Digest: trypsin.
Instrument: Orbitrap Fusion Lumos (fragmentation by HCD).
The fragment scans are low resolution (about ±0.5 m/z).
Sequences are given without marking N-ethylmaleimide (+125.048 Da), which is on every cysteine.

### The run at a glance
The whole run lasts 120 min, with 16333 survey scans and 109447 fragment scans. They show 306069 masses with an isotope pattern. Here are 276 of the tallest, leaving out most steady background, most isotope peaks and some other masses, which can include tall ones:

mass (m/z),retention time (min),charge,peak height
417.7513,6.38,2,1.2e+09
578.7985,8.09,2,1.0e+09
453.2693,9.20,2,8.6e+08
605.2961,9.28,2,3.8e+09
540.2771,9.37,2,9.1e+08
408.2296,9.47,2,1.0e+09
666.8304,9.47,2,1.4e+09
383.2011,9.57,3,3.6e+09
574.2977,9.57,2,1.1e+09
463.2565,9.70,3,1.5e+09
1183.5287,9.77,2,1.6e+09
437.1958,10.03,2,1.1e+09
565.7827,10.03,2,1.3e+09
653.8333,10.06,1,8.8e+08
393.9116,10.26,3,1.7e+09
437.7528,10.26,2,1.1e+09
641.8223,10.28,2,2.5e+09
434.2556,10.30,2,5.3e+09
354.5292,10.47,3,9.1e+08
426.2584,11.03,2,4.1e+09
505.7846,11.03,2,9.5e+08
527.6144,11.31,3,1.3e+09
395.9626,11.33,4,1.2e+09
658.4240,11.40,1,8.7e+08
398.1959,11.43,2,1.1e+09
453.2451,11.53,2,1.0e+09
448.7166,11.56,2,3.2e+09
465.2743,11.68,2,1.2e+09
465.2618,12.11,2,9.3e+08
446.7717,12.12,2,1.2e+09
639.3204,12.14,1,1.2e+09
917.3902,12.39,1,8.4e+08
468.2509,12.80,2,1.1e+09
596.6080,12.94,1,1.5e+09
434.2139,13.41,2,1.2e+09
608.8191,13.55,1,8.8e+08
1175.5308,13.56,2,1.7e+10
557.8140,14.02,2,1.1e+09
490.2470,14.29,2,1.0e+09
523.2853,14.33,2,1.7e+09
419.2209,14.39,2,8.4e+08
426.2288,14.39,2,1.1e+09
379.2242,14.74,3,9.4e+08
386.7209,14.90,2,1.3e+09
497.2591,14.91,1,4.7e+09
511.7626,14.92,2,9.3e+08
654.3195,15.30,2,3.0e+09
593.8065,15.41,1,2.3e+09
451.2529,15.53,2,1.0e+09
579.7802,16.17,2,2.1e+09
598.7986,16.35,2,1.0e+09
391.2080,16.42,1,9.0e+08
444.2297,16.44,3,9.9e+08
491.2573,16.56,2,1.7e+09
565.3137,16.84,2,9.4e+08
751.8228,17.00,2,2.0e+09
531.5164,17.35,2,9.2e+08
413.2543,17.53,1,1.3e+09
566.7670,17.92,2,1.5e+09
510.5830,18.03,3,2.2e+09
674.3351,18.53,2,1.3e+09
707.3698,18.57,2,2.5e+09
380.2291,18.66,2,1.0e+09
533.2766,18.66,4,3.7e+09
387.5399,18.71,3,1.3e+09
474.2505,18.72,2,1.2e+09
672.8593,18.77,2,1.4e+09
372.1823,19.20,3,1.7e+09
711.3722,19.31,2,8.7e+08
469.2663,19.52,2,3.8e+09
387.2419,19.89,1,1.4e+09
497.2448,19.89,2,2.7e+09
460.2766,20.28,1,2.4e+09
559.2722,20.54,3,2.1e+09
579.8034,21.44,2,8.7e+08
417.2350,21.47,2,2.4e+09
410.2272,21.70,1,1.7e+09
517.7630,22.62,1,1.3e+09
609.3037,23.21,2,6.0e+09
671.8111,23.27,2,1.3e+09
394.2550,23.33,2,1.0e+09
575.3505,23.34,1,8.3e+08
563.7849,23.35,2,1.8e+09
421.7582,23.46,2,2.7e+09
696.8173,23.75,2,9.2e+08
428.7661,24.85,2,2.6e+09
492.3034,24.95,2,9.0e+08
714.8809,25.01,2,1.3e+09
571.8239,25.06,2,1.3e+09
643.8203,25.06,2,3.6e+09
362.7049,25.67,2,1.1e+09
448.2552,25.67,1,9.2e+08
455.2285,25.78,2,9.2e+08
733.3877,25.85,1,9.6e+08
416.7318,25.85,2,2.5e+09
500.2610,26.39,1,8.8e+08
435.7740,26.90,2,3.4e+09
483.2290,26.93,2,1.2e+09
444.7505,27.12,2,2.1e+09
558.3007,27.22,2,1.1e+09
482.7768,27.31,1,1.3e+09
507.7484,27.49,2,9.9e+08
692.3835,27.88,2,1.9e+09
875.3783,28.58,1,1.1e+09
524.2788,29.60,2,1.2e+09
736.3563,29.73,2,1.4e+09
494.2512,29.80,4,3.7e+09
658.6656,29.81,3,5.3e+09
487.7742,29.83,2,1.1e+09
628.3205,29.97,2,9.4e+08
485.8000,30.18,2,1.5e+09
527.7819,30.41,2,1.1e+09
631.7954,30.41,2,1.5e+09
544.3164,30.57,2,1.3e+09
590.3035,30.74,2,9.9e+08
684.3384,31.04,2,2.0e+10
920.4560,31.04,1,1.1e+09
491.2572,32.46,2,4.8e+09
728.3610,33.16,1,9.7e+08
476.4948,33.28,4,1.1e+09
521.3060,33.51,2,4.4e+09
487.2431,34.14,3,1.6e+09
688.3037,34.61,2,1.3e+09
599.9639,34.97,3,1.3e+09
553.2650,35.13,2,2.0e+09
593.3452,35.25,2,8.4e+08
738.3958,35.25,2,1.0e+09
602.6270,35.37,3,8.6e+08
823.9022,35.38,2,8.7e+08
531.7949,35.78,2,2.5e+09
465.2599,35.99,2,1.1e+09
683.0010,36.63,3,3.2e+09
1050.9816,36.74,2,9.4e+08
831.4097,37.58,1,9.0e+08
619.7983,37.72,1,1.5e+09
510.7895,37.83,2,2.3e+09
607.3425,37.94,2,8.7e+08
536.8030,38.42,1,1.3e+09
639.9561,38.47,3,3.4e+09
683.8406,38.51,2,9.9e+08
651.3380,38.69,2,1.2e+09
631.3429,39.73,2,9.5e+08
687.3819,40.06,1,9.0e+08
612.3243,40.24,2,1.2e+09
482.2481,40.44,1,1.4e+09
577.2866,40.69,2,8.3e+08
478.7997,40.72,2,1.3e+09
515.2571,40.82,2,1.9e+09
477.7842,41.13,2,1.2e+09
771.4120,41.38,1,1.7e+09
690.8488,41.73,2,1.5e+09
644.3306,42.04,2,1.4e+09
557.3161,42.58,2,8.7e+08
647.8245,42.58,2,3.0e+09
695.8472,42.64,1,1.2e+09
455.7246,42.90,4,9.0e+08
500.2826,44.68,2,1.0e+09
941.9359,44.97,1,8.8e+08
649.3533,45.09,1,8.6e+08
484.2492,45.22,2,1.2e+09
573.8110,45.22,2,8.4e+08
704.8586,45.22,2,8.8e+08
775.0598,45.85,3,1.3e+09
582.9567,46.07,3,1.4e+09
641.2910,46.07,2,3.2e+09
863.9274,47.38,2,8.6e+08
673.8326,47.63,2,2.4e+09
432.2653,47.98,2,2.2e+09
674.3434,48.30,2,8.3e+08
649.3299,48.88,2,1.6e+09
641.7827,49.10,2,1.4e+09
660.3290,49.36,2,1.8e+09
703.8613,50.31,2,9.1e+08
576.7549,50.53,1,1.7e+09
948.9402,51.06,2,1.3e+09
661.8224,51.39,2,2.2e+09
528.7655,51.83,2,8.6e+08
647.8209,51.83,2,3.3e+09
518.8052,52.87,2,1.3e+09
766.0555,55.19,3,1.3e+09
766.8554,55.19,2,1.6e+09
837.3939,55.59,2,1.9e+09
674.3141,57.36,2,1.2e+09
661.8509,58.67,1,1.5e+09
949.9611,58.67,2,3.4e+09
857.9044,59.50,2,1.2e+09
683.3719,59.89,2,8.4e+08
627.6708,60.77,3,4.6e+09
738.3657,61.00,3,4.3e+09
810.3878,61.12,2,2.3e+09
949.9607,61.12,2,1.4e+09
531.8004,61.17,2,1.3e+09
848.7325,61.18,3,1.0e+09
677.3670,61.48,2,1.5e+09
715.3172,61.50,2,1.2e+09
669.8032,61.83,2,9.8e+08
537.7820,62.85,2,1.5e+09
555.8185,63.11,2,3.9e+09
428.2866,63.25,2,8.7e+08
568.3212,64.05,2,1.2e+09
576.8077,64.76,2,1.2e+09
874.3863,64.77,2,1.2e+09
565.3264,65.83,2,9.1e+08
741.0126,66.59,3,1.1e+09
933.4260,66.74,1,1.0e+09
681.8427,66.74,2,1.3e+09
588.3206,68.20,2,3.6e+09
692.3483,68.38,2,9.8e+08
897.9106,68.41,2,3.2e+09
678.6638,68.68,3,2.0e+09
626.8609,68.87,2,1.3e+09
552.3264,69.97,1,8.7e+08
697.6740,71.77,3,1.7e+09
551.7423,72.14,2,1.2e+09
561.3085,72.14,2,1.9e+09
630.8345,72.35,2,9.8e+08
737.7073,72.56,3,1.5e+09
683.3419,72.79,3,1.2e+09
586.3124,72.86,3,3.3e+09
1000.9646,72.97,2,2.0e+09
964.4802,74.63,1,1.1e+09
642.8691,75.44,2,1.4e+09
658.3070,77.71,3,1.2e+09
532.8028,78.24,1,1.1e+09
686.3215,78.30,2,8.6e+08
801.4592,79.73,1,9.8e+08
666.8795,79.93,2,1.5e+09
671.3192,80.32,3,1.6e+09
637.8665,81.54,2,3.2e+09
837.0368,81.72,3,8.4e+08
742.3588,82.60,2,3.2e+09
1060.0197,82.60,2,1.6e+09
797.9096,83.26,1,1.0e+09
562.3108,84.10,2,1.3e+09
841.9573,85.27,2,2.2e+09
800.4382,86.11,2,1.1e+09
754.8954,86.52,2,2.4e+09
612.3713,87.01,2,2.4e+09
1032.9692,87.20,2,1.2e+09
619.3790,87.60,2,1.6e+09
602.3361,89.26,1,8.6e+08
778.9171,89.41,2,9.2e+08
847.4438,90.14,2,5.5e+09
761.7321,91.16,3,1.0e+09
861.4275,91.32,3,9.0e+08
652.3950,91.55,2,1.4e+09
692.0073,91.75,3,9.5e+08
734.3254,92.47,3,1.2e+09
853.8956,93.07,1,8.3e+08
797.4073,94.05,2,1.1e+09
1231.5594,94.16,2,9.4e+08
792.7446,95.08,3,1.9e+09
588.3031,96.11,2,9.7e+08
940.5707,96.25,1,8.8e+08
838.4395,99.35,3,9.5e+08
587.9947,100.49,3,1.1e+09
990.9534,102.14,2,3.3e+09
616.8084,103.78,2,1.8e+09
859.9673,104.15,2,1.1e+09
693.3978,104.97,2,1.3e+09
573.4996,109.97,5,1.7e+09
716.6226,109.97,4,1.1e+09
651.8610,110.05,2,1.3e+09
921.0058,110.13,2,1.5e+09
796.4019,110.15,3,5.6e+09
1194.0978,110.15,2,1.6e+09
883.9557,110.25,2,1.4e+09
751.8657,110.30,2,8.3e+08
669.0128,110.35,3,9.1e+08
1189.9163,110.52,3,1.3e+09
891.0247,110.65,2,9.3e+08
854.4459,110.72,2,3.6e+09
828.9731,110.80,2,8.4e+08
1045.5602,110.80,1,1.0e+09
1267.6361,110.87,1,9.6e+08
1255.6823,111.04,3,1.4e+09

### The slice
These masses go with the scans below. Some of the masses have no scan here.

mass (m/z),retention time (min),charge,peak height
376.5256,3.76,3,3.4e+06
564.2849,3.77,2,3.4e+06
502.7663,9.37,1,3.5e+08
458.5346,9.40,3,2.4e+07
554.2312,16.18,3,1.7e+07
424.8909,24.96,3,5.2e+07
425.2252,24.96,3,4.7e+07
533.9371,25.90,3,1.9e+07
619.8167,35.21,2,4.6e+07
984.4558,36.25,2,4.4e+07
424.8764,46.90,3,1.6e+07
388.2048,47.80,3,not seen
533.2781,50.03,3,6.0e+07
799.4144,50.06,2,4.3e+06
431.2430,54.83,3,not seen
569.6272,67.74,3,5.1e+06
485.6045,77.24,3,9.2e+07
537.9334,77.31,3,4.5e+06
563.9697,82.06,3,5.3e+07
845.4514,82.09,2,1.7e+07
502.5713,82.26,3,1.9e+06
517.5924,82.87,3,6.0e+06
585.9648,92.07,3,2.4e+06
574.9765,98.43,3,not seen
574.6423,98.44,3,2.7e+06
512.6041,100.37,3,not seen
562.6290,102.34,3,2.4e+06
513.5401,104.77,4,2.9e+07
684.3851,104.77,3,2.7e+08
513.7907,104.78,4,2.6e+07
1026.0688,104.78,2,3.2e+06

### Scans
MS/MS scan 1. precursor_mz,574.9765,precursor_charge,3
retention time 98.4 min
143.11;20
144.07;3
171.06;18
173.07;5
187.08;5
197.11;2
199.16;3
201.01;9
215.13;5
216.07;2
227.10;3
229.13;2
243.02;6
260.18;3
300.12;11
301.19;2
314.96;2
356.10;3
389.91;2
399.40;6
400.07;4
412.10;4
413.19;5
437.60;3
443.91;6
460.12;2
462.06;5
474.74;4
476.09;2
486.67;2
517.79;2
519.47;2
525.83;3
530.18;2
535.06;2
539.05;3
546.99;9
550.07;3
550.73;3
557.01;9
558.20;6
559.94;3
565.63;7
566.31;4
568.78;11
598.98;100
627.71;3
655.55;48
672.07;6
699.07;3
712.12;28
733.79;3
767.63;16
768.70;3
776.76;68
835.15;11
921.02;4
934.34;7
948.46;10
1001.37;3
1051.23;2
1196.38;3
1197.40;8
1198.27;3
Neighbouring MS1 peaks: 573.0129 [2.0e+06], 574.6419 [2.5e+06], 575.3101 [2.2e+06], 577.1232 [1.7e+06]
Ions assigned: 260.18 = y2+; 598.98 = y10++; 655.55 = y11++; 712.12 = y12++; 776.76 = y13++; 171.06 = b2+; 300.12 = b3+; 413.19 = b4+; 767.63 = y13-H2O++; 143.11 = a2+; 568.78 = prec-H2O+++
Possible peptides:
1. GLEILPVEHMDEVLK with an M+1 precursor: 99%

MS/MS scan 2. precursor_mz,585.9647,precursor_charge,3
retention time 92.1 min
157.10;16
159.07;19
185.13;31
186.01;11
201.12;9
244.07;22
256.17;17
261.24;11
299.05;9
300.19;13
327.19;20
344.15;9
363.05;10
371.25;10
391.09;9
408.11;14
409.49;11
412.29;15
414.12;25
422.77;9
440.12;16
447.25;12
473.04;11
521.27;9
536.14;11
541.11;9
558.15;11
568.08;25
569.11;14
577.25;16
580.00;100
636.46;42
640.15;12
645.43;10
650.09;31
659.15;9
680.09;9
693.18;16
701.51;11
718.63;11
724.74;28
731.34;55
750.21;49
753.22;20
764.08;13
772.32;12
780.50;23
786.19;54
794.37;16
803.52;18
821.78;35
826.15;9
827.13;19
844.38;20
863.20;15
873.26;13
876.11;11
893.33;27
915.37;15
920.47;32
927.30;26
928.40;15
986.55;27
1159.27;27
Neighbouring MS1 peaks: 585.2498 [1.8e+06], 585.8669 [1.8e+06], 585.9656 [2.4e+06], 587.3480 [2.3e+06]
Ions assigned: 408.11 = y3+; 521.27 = y4+; 636.46 = y5+; 750.21 = y6+; 863.20 = y7+; 920.47 = y8+; 724.74 = y12++; 536.14 = b5+; 650.09 = b6+; 893.33 = b8+; 447.25 = b8++; 244.07 = y2-NH3+; 391.09 = y3-NH3+; 261.24 = y2+ or y4++; 580.00 = prec-H2O+++; 159.07 = W immonium
Possible peptides:
1. VHADLNWGLNDIFNK: 99%

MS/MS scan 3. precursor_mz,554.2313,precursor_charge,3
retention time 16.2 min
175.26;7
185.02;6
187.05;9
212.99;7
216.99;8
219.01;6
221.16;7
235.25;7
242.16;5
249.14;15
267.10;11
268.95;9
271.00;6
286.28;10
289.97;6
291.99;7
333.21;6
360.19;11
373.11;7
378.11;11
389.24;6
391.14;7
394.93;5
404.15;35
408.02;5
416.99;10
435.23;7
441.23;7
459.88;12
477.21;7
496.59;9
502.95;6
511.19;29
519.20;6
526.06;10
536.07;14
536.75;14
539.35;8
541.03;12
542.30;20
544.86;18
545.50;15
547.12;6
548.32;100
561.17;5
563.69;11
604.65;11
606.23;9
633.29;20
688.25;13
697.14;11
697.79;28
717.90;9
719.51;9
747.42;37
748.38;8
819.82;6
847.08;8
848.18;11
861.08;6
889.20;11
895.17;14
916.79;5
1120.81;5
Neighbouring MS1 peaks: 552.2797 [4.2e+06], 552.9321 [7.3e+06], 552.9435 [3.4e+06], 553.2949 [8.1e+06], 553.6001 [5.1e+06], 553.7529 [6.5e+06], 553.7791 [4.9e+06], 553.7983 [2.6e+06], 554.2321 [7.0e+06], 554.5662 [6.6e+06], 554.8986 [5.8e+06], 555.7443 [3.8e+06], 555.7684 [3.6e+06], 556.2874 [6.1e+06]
Ions assigned: 333.21 = y3+; 404.15 = y4+; 541.03 = y5+; 688.25 = y6+; 604.65 = y9++; 633.29 = y10++; 697.79 = y11++; 511.19 = y12+++; 267.10 = b2+; 373.11 = b6++; 378.11 = b3-H2O+; 435.23 = b4-H2O+; 548.32 = prec-H2O+++
Possible peptides:
1. EHEGYECFHAGTR: 99%

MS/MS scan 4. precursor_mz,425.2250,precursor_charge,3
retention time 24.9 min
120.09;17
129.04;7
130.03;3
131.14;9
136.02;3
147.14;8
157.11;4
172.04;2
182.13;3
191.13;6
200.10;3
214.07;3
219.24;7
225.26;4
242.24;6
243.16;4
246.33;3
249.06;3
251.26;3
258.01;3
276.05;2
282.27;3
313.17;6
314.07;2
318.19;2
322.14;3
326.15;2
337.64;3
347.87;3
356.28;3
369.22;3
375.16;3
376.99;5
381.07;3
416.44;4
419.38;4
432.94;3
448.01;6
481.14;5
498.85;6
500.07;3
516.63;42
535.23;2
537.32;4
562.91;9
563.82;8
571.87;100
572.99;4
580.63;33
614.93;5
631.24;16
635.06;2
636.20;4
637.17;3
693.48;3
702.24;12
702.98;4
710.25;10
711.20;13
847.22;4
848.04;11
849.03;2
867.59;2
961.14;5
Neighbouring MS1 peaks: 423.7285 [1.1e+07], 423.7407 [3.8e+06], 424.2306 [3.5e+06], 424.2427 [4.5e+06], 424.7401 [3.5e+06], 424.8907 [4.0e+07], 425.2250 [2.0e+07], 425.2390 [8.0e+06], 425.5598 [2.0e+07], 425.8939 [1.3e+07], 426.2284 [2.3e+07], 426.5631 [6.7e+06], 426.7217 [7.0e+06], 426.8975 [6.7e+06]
Ions assigned: 147.14 = y1+; 276.05 = y2+; 376.99 = y3+; 448.01 = y4+; 847.22 = y7+; 516.63 = y9++; 580.63 = y10++; 313.17 = b3+; 129.04 = y1-H2O+; 258.01 = y2-H2O+; 214.07 = a2+; 710.25 = y6+ or b6+; 120.09 = F immonium
Possible peptides:
1. IQAIHFDATEK with an M+1 precursor: 99%

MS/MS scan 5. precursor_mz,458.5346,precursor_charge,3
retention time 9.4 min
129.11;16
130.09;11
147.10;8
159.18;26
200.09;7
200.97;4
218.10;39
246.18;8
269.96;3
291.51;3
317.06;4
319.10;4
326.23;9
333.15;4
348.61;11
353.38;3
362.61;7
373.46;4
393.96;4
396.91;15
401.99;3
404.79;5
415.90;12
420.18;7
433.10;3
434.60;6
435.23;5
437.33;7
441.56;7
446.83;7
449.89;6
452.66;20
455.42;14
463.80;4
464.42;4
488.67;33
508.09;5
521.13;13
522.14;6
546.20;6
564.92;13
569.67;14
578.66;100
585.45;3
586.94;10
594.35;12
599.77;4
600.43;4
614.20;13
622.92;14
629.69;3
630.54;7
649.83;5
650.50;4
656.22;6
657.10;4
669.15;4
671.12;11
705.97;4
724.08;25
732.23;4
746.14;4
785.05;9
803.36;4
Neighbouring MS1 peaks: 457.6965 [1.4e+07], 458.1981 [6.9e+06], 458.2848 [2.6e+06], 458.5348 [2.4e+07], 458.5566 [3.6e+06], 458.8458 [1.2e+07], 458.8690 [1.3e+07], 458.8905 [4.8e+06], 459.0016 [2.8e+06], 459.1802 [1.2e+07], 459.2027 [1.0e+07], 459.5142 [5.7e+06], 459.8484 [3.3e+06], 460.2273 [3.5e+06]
Ions assigned: 147.10 = y1+; 218.10 = y2+; 333.15 = y3+; 594.35 = y9++; 629.69 = y10++; 586.94 = b5+; 724.08 = b6+; 362.61 = b6++; 455.42 = b7++; 578.66 = b9++; 614.20 = b10++; 129.11 = y1-H2O+; 569.67 = b9-H2O++; 452.66 = prec-H2O+++; 159.18 = W immonium
Possible peptides:
1. DAERDHWMDAK: 99%

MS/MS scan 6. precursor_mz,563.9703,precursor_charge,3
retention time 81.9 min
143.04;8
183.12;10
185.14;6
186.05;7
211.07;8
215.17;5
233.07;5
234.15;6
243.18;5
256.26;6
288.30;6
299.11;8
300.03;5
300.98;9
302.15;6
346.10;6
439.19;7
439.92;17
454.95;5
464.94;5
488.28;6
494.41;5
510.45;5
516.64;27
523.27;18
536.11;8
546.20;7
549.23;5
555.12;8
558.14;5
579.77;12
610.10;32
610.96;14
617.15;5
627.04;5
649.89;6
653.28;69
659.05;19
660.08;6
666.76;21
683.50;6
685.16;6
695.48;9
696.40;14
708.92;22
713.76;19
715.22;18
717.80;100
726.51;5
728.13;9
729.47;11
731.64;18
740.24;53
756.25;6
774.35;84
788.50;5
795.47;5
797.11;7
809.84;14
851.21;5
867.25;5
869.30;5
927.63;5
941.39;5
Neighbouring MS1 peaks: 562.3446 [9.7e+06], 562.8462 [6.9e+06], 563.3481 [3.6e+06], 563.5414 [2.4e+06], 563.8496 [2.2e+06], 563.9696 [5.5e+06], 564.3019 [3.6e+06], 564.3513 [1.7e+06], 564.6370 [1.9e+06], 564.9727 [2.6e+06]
Ions assigned: 234.15 = y2+; 546.20 = y5+; 523.27 = y10++; 579.77 = y11++; 653.28 = y12++; 717.80 = y13++; 774.35 = y14++; 516.64 = y14+++; 809.84 = y15++; 143.04 = b2+; 256.26 = b3+; 708.92 = y13-H2O++
Possible peptides:
1. AAIEFLGHSFANVVSK: 99%

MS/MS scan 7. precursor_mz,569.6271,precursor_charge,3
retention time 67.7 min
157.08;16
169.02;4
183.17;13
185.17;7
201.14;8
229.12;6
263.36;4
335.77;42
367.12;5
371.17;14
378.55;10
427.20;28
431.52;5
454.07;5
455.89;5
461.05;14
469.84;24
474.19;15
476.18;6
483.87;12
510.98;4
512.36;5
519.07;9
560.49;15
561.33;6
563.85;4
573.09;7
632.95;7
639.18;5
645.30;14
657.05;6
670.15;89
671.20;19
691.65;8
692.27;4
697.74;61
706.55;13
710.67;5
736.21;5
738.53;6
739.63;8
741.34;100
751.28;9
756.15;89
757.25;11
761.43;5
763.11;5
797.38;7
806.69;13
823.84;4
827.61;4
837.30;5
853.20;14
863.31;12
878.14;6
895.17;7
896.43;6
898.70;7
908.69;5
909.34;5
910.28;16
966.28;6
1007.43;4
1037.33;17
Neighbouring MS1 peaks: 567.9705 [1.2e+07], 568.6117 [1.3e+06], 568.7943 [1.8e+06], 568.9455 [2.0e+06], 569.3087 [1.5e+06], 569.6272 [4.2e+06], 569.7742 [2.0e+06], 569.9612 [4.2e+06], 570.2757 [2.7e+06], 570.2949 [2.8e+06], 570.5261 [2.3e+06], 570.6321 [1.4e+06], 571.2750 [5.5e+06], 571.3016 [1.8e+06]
Ions assigned: 474.19 = y4+; 670.15 = y6+; 335.77 = y6++; 741.34 = y7+; 371.17 = y7++; 476.18 = y9++; 756.15 = b5+; 378.55 = b5++; 853.20 = b6+; 427.20 = b6++; 966.28 = b7+; 483.87 = b7++; 1037.33 = b8+; 519.07 = b8++; 837.30 = y8-NH3+; 671.20 = y6+ isotope; 757.25 = b5+ isotope
Possible peptides:
1. YHCLNPIAPVGIER: 90%

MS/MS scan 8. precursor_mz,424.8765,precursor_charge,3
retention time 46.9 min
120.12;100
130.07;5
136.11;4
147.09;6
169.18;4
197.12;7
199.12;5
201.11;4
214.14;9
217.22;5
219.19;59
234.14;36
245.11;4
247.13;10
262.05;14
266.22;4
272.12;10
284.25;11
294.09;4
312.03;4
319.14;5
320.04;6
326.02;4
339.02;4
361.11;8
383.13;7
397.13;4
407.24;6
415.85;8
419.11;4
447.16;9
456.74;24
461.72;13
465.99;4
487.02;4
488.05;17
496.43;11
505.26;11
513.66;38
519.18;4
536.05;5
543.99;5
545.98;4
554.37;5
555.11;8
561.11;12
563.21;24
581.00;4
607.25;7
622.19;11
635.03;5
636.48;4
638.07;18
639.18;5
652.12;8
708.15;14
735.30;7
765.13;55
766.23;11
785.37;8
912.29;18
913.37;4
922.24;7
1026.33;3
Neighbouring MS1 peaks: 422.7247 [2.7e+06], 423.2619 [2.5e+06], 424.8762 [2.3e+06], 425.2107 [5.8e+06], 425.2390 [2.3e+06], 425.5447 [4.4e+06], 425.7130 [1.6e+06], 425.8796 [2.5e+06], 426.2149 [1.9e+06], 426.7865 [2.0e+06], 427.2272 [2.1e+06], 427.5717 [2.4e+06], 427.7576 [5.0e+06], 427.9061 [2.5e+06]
Ions assigned: 147.09 = y1+; 284.25 = y2+; 447.16 = y3+; 561.11 = y4+; 708.15 = y5+; 765.13 = y6+; 383.13 = y6++; 912.29 = y7+; 456.74 = y7++; 1026.33 = y8+; 513.66 = y8++; 563.21 = y9++; 247.13 = b2+; 361.11 = b3+; 219.19 = a2+; 120.12 = F immonium; 136.11 = Y immonium; 766.23 = y6+ isotope; 913.37 = y7+ isotope
Possible peptides:
1. FVNFGFNYHK: 99%

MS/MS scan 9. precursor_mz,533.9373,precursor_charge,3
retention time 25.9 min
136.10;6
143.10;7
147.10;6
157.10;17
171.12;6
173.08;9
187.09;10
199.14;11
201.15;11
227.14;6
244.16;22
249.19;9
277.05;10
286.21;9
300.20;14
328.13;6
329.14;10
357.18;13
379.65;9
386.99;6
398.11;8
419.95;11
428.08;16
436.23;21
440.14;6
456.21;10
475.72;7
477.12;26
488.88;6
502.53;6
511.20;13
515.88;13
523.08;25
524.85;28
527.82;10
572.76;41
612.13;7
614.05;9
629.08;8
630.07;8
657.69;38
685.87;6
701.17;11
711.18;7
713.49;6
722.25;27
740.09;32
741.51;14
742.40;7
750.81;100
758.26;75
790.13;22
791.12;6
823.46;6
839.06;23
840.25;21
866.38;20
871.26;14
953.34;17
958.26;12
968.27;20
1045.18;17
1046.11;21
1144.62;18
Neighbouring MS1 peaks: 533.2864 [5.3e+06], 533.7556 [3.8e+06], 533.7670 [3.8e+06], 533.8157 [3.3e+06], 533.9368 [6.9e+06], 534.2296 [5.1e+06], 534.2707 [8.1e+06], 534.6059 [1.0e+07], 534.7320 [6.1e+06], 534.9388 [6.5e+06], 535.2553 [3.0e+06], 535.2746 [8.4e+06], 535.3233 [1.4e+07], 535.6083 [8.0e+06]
Ions assigned: 147.10 = y1+; 398.11 = y3+; 614.05 = y5+; 701.17 = y6+; 758.26 = y7+; 379.65 = y7++; 871.26 = y8+; 436.23 = y8++; 958.26 = y9+; 523.08 = y10++; 1144.62 = y11+; 572.76 = y11++; 629.08 = y12++; 419.95 = y12+++; 657.69 = y13++; 722.25 = y14++; 750.81 = y15++; 157.10 = b2+; 286.21 = b3+; 456.21 = b5+; 713.49 = y14-H2O++
Possible peptides:
1. VGEGIVSSIGSSENHK: 99%

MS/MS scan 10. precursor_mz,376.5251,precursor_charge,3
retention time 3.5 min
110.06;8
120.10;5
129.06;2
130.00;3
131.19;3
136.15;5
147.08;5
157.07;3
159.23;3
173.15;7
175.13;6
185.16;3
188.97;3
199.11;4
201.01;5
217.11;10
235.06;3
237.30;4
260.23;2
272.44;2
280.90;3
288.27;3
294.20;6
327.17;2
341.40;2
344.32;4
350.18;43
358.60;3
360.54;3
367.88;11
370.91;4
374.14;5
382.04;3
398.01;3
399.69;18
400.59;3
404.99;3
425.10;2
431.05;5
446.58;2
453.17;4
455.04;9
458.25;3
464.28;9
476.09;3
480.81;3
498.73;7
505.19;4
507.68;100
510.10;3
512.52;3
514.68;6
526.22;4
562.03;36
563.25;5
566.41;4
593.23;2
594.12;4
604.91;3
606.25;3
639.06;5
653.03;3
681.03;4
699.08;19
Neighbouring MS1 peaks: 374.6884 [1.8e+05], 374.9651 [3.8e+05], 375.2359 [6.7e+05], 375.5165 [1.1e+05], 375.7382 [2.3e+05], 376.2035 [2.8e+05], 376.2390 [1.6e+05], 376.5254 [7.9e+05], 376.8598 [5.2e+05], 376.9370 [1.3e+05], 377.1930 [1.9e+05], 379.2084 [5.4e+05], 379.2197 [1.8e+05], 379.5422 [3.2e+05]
Ions assigned: 175.13 = y1+; 374.14 = y3+; 505.19 = y4+; 562.03 = y5+; 699.08 = y6+; 350.18 = y6++; 399.69 = y7++; 464.28 = y8++; 507.68 = y9++; 201.01 = b2+; 455.04 = y8-H2O++; 110.06 = H immonium
Possible peptides:
1. LSEVHGMAQR: 99%

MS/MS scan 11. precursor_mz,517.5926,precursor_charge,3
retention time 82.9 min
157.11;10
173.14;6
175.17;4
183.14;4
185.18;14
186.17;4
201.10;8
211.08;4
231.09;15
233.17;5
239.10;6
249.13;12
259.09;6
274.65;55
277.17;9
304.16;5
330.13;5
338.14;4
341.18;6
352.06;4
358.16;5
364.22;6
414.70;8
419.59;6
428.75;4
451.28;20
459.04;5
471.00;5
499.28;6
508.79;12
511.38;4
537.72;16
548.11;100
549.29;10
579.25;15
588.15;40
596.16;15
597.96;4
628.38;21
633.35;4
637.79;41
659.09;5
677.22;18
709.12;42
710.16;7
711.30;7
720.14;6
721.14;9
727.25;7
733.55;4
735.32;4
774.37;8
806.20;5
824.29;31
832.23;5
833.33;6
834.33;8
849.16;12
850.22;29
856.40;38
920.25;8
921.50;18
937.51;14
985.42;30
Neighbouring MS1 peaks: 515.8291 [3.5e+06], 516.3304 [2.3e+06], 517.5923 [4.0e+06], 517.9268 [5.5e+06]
Ions assigned: 175.17 = y1+; 304.16 = y2+; 451.28 = y3+; 548.11 = y4+; 274.65 = y4++; 677.22 = y5+; 824.29 = y6+; 937.51 = y7+; 537.72 = y8++; 588.15 = y9++; 637.79 = y10++; 711.30 = y11++; 277.17 = b2+; 727.25 = b6+; 364.22 = b6++; 157.11 = y1-H2O+; 579.25 = y9-H2O++; 259.09 = b2-H2O+; 358.16 = b3-H2O+; 596.16 = b5-H2O+; 856.40 = b7-H2O+; 985.42 = b8-H2O+; 249.13 = a2+; 549.29 = y4+ isotope
Possible peptides:
1. EFVTHIFEPFER: 99%

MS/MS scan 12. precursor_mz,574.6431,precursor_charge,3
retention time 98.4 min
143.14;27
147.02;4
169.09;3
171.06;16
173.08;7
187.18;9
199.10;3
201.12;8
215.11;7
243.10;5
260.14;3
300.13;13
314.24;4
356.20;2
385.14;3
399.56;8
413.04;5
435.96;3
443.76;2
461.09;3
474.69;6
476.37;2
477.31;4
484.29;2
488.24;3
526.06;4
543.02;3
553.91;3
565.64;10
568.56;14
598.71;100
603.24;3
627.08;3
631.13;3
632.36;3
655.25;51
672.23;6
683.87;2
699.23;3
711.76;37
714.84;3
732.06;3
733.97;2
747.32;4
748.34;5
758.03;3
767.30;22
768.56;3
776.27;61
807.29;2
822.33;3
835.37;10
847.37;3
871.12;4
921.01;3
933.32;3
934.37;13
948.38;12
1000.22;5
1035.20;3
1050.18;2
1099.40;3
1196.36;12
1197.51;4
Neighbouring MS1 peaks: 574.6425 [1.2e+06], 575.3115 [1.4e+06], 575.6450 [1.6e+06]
Ions assigned: 147.02 = y1+; 260.14 = y2+; 488.24 = y4+; 603.24 = y5+; 435.96 = y7++; 1000.22 = y8+; 1099.40 = y9+; 1196.36 = y10+; 598.71 = y10++; 655.25 = y11++; 711.76 = y12++; 776.27 = y13++; 171.06 = b2+; 300.13 = b3+; 413.04 = b4+; 526.06 = b5+; 767.30 = y13-H2O++; 143.14 = a2+; 568.56 = prec-H2O+++; 1197.51 = y10+ isotope
Possible peptides:
1. GLEILPVEHMDEVLK: 99%

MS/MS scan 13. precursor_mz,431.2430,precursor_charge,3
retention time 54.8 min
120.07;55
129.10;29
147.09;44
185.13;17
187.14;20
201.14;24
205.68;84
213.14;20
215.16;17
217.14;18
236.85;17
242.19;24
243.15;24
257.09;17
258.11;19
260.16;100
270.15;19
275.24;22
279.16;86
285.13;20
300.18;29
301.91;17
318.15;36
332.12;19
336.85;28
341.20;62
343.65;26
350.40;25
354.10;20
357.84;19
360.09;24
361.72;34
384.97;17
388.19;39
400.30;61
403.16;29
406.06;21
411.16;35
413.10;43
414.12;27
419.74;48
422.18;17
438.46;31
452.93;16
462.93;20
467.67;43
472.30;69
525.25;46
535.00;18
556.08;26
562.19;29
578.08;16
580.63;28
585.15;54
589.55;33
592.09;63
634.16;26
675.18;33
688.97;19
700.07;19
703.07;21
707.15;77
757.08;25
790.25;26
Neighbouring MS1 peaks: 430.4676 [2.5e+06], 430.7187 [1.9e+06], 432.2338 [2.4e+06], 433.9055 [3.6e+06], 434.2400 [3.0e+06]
Ions assigned: 147.09 = y1+; 275.24 = y2+; 388.19 = y3+; 592.09 = y5+; 707.15 = y6+; 354.10 = y6++; 270.15 = b2+; 341.20 = b3+; 585.15 = b5+; 452.93 = b8++; 257.09 = y2-H2O+; 258.11 = y2-NH3+; 242.19 = a2+; 120.07 = F immonium
Possible peptides:
1. LRAPFDGFIQK: 99%

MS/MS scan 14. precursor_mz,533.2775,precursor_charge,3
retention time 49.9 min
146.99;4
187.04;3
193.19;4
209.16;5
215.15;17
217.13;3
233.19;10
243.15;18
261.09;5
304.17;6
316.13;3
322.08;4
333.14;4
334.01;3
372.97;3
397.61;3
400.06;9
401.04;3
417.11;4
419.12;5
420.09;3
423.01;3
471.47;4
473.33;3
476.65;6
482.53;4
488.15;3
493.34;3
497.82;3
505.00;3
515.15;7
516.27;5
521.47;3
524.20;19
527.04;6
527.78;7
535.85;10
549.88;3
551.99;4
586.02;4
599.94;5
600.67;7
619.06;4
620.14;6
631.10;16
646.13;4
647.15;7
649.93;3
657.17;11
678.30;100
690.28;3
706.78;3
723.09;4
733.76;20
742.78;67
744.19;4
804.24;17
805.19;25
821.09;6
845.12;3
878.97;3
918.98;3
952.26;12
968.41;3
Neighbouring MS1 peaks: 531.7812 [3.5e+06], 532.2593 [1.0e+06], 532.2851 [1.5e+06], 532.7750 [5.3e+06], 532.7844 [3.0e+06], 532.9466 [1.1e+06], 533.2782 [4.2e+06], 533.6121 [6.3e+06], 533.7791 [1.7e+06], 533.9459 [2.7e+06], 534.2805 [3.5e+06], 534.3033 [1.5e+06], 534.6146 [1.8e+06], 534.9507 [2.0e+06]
Ions assigned: 146.99 = y1+; 400.06 = y4+; 657.17 = y7+; 804.24 = y8+; 535.85 = y10++; 678.30 = y13++; 742.78 = y14++; 397.61 = b7++; 733.76 = y14-H2O++; 647.15 = b6-H2O+; 401.04 = y4+ isotope
Possible peptides:
1. IEGVEHEFASVPGVK: 99%

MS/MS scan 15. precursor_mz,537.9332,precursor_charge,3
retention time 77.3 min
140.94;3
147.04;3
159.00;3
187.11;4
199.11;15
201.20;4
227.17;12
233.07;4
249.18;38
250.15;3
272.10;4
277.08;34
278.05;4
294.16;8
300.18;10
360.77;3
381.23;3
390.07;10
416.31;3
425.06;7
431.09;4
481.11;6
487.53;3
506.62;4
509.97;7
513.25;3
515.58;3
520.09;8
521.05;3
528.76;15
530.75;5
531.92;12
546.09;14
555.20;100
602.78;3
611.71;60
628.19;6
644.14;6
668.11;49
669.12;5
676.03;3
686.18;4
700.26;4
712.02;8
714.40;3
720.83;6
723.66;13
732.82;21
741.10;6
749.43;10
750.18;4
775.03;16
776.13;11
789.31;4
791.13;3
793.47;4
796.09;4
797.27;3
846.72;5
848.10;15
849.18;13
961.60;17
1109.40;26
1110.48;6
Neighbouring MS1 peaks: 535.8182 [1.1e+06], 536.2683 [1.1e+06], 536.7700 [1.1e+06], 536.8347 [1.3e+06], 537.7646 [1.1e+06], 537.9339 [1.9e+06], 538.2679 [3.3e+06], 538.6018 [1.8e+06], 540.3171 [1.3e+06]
Ions assigned: 147.04 = y1+; 294.16 = y2+; 425.06 = y7++; 506.62 = y8++; 1109.40 = y9+; 555.20 = y9++; 611.71 = y10++; 668.11 = y11++; 732.82 = y12++; 277.08 = b2+; 390.07 = b3+; 546.09 = y9-H2O++; 249.18 = a2+; 531.92 = prec-H2O+++; 1110.48 = y9+ isotope
Possible peptides:
1. FEILPYHTMGEFK: 99%

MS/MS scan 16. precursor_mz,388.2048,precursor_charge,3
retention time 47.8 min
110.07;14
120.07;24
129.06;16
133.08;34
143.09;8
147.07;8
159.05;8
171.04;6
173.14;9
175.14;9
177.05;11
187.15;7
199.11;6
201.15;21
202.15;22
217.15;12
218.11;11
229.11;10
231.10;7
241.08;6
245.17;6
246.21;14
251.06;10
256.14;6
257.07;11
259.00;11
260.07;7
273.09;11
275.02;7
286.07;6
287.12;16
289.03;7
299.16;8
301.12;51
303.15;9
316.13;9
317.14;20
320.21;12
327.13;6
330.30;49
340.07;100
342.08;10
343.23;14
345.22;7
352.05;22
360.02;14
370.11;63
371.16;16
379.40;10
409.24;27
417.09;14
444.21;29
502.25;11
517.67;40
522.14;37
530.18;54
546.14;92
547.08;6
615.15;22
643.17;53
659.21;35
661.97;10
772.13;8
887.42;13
Ions assigned: 175.14 = y1+; 246.21 = y2+; 409.24 = y3+; 522.14 = y4+; 659.21 = y5+; 330.30 = y5++; 887.42 = y7+; 444.21 = y7++; 517.67 = y8++; 546.14 = y9++; 129.06 = b2+; 229.11 = y2-NH3+; 110.07 = H immonium; 120.07 = F immonium
Possible peptides:
1. AGFDLHIYAR: 99%

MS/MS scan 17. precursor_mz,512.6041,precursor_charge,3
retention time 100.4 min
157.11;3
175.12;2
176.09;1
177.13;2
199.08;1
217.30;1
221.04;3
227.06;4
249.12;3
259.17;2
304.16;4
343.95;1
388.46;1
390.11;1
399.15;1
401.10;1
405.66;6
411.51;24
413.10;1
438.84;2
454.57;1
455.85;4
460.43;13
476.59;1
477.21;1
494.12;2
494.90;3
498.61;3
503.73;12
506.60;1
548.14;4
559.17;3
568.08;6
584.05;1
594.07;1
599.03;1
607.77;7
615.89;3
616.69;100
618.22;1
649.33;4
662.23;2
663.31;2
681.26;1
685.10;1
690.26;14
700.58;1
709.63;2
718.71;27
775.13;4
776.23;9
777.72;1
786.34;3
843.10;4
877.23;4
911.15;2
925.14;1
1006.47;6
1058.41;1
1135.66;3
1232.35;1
Ions assigned: 548.14 = y4+; 649.33 = y5+; 786.34 = y6+; 1006.47 = y8+; 503.73 = y8++; 616.69 = y10++; 411.51 = y10+++; 690.26 = y11++; 460.43 = y11+++; 718.71 = y12++; 304.16 = b3+; 607.77 = y10-H2O++; 615.89 = b11-H2O++
Possible peptides:
1. VGFPEYGHTFILR: 99%

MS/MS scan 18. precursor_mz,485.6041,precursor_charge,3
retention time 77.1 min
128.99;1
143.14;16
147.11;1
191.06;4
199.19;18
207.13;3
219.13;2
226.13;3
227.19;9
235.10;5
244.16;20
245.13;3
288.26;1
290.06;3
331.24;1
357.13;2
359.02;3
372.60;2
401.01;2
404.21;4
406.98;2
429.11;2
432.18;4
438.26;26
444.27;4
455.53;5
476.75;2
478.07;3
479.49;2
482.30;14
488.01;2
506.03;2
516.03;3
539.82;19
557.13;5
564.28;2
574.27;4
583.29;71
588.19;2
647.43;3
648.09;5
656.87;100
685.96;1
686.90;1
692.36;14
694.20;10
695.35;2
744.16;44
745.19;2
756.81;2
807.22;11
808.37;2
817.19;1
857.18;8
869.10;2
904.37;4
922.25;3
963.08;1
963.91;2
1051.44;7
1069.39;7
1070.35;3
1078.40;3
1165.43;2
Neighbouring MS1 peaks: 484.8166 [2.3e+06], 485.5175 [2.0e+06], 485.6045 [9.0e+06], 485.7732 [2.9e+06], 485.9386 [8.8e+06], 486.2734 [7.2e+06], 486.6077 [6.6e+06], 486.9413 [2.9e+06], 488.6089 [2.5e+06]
Ions assigned: 244.16 = y2+; 444.27 = y4+; 557.13 = y5+; 694.20 = y6+; 807.22 = y7+; 404.21 = y7++; 482.30 = y9++; 1078.40 = y10+; 539.82 = y10++; 583.29 = y11++; 656.87 = y12++; 438.26 = y12+++; 692.36 = y13++; 143.14 = b2+; 290.06 = b3+; 648.09 = b7+; 574.27 = y11-H2O++; 359.02 = b4-H2O+; 479.49 = prec-H2O+++; 695.35 = y6+ isotope; 808.37 = y7+ isotope
Possible peptides:
1. AAFSDGVLHLSIPK: 99%

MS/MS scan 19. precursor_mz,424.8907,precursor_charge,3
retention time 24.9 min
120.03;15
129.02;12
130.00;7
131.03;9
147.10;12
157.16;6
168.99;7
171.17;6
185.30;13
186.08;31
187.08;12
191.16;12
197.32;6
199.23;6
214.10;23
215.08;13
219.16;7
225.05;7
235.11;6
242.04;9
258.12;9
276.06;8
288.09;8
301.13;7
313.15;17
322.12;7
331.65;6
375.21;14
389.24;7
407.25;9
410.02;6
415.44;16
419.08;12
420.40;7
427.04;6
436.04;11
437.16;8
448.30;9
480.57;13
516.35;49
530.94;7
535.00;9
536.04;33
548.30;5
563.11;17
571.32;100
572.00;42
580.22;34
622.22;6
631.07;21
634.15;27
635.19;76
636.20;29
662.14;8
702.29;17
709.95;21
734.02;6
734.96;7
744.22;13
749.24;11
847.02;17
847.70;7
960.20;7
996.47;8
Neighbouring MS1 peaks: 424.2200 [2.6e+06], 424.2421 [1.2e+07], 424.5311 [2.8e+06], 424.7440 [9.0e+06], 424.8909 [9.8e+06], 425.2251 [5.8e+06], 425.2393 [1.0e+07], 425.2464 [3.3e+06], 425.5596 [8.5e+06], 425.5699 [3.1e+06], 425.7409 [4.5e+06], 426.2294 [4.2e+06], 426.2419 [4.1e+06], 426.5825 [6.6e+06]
Ions assigned: 147.10 = y1+; 276.06 = y2+; 847.02 = y7+; 960.20 = y8+; 480.57 = y8++; 516.35 = y9++; 580.22 = y10++; 242.04 = b2+; 571.32 = y10-H2O++; 563.11 = b5+ or y5+; 709.95 = y6+ or b6+; 120.03 = F immonium
Possible peptides:
1. IQAIHFDATEK: 99%

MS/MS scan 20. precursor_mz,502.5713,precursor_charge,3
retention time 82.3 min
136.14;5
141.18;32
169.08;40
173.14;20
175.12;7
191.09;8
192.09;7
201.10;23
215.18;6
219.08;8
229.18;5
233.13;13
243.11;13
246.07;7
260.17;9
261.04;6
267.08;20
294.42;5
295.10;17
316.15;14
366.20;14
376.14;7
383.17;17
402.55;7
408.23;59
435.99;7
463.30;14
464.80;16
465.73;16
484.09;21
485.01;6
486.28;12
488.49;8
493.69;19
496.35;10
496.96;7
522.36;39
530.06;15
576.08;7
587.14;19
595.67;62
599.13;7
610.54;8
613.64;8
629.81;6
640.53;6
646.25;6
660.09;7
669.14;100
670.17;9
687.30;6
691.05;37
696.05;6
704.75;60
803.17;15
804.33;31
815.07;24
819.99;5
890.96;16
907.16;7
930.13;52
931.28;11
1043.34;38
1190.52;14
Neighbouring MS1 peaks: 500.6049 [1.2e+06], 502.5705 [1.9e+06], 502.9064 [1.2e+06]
Ions assigned: 175.12 = y1+; 246.07 = y2+; 383.17 = y3+; 530.06 = y4+; 587.14 = y5+; 815.07 = y6+; 408.23 = y6++; 930.13 = y7+; 465.73 = y7++; 1043.34 = y8+; 522.36 = y8++; 1190.52 = y9+; 595.67 = y9++; 669.14 = y10++; 704.75 = y11++; 169.08 = b2+; 316.15 = b3+; 463.30 = b4+; 576.08 = b5+; 691.05 = b6+; 488.49 = b8++; 660.09 = y10-H2O++; 496.35 = prec-H2O+++; 931.28 = y7+ isotope
Possible peptides:
1. PAFFIDCGFHAR: 99%

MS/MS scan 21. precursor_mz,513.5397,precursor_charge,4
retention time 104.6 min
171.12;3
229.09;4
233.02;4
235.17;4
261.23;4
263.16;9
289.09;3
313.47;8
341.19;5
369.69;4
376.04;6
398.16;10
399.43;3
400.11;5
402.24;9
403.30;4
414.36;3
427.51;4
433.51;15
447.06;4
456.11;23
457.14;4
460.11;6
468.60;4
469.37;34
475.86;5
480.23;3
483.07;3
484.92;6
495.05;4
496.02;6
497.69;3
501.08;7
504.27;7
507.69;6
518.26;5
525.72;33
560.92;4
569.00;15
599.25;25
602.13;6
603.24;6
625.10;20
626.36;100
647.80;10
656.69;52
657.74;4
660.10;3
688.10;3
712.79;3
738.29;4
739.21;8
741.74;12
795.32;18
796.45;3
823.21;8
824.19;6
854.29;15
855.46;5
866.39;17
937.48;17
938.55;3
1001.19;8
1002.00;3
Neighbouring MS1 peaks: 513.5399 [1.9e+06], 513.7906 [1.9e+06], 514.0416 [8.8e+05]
Ions assigned: 625.10 = y6+; 738.29 = y7+; 795.32 = y8+; 398.16 = y8++; 866.39 = y9+; 433.51 = y9++; 937.48 = y10+; 469.37 = y10++; 525.72 = y11++; 599.25 = y12++; 656.69 = y13++; 741.74 = y15++; 456.11 = b4+; 569.00 = b5+; 626.36 = b6+; 739.21 = b7+; 854.29 = b8+; 1001.19 = b9+; 647.80 = y13-H2O++; 457.14 = b4+ isotope; 796.45 = y8+ isotope; 855.46 = b8+ isotope; 938.55 = y10+ isotope; 1002.00 = b9+ isotope
Possible peptides:
1. RIADLGIDFLAAGIGNIHGK: 99%

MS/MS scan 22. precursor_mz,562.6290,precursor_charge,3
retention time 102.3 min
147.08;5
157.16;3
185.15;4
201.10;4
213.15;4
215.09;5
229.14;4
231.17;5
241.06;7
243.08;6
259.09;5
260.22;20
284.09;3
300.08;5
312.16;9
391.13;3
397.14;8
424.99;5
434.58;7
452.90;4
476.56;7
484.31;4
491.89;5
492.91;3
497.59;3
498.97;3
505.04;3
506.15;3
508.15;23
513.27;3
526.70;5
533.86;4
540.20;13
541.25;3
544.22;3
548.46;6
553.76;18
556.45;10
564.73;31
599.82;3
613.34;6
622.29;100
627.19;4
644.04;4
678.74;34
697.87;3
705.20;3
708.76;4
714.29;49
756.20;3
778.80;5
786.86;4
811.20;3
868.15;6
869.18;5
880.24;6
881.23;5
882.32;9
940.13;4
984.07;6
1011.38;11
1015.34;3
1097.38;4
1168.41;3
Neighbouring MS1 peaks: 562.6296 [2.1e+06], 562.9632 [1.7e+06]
Ions assigned: 147.08 = y1+; 260.22 = y2+; 508.15 = y9++; 564.73 = y10++; 622.29 = y11++; 678.74 = y12++; 259.09 = b2+; 241.06 = b2-H2O+; 312.16 = b3-H2O+; 540.20 = b5-H2O+; 231.17 = a2+; 714.29 = y13++ or b13++; 541.25 = b5-H2O+ isotope
Possible peptides:
1. EEALDLFSHGIVDLK: 99%

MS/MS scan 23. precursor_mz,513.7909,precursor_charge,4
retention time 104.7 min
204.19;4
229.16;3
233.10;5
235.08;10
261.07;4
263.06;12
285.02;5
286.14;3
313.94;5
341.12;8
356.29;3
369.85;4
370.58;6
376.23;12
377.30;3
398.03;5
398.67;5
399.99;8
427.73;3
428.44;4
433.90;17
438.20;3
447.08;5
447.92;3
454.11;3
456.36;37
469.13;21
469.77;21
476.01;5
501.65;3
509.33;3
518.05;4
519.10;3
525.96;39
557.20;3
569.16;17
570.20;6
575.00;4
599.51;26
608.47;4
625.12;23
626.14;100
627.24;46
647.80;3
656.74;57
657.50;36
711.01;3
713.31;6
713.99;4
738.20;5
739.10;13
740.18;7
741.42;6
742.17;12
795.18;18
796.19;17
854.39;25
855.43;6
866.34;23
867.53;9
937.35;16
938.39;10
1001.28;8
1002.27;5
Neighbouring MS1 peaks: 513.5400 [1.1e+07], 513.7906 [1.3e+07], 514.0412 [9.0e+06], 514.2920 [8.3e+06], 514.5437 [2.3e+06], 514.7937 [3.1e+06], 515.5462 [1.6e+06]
Ions assigned: 454.11 = y4+; 625.12 = y6+; 738.20 = y7+; 795.18 = y8+; 866.34 = y9+; 433.90 = y9++; 937.35 = y10+; 469.13 = y10++; 525.96 = y11++; 599.51 = y12++; 656.74 = y13++; 713.31 = y14++; 456.36 = b4+; 569.16 = b5+; 626.14 = b6+; 739.10 = b7+; 854.39 = b8+; 1001.28 = b9+; 742.17 = b15++ or y15++; 570.20 = b5+ isotope; 627.24 = b6+ isotope; 740.18 = b7+ isotope; 855.43 = b8+ isotope; 867.53 = y9+ isotope; 938.39 = y10+ isotope; 1002.27 = b9+ isotope
Possible peptides:
1. RIADLGIDFLAAGIGNIHGK with an M+1 precursor: 99%

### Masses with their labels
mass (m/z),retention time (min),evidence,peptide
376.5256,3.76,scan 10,LSEVHGMAQR
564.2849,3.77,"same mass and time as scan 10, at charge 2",LSEVHGMAQR
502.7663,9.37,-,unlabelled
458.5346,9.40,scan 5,DAERDHWMDAK
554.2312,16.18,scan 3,EHEGYECFHAGTR
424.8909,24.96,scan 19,IQAIHFDATEK
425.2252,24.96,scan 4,IQAIHFDATEK with an M+1 precursor
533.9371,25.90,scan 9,VGEGIVSSIGSSENHK
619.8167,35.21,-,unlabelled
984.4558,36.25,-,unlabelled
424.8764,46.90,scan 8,FVNFGFNYHK
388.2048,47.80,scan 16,AGFDLHIYAR
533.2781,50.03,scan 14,IEGVEHEFASVPGVK
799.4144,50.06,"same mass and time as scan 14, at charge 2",IEGVEHEFASVPGVK
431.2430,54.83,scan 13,LRAPFDGFIQK
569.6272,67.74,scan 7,YHCLNPIAPVGIER
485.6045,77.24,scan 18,AAFSDGVLHLSIPK
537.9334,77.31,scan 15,FEILPYHTMGEFK
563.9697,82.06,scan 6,AAIEFLGHSFANVVSK
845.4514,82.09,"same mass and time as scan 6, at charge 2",AAIEFLGHSFANVVSK
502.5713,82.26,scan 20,PAFFIDCGFHAR
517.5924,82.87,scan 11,EFVTHIFEPFER
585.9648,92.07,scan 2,VHADLNWGLNDIFNK
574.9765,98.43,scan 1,GLEILPVEHMDEVLK with an M+1 precursor
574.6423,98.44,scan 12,GLEILPVEHMDEVLK
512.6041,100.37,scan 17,VGFPEYGHTFILR
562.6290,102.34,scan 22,EEALDLFSHGIVDLK
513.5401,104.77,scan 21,RIADLGIDFLAAGIGNIHGK
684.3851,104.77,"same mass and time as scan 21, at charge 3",RIADLGIDFLAAGIGNIHGK
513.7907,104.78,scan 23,RIADLGIDFLAAGIGNIHGK with an M+1 precursor
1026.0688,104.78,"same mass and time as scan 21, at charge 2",RIADLGIDFLAAGIGNIHGK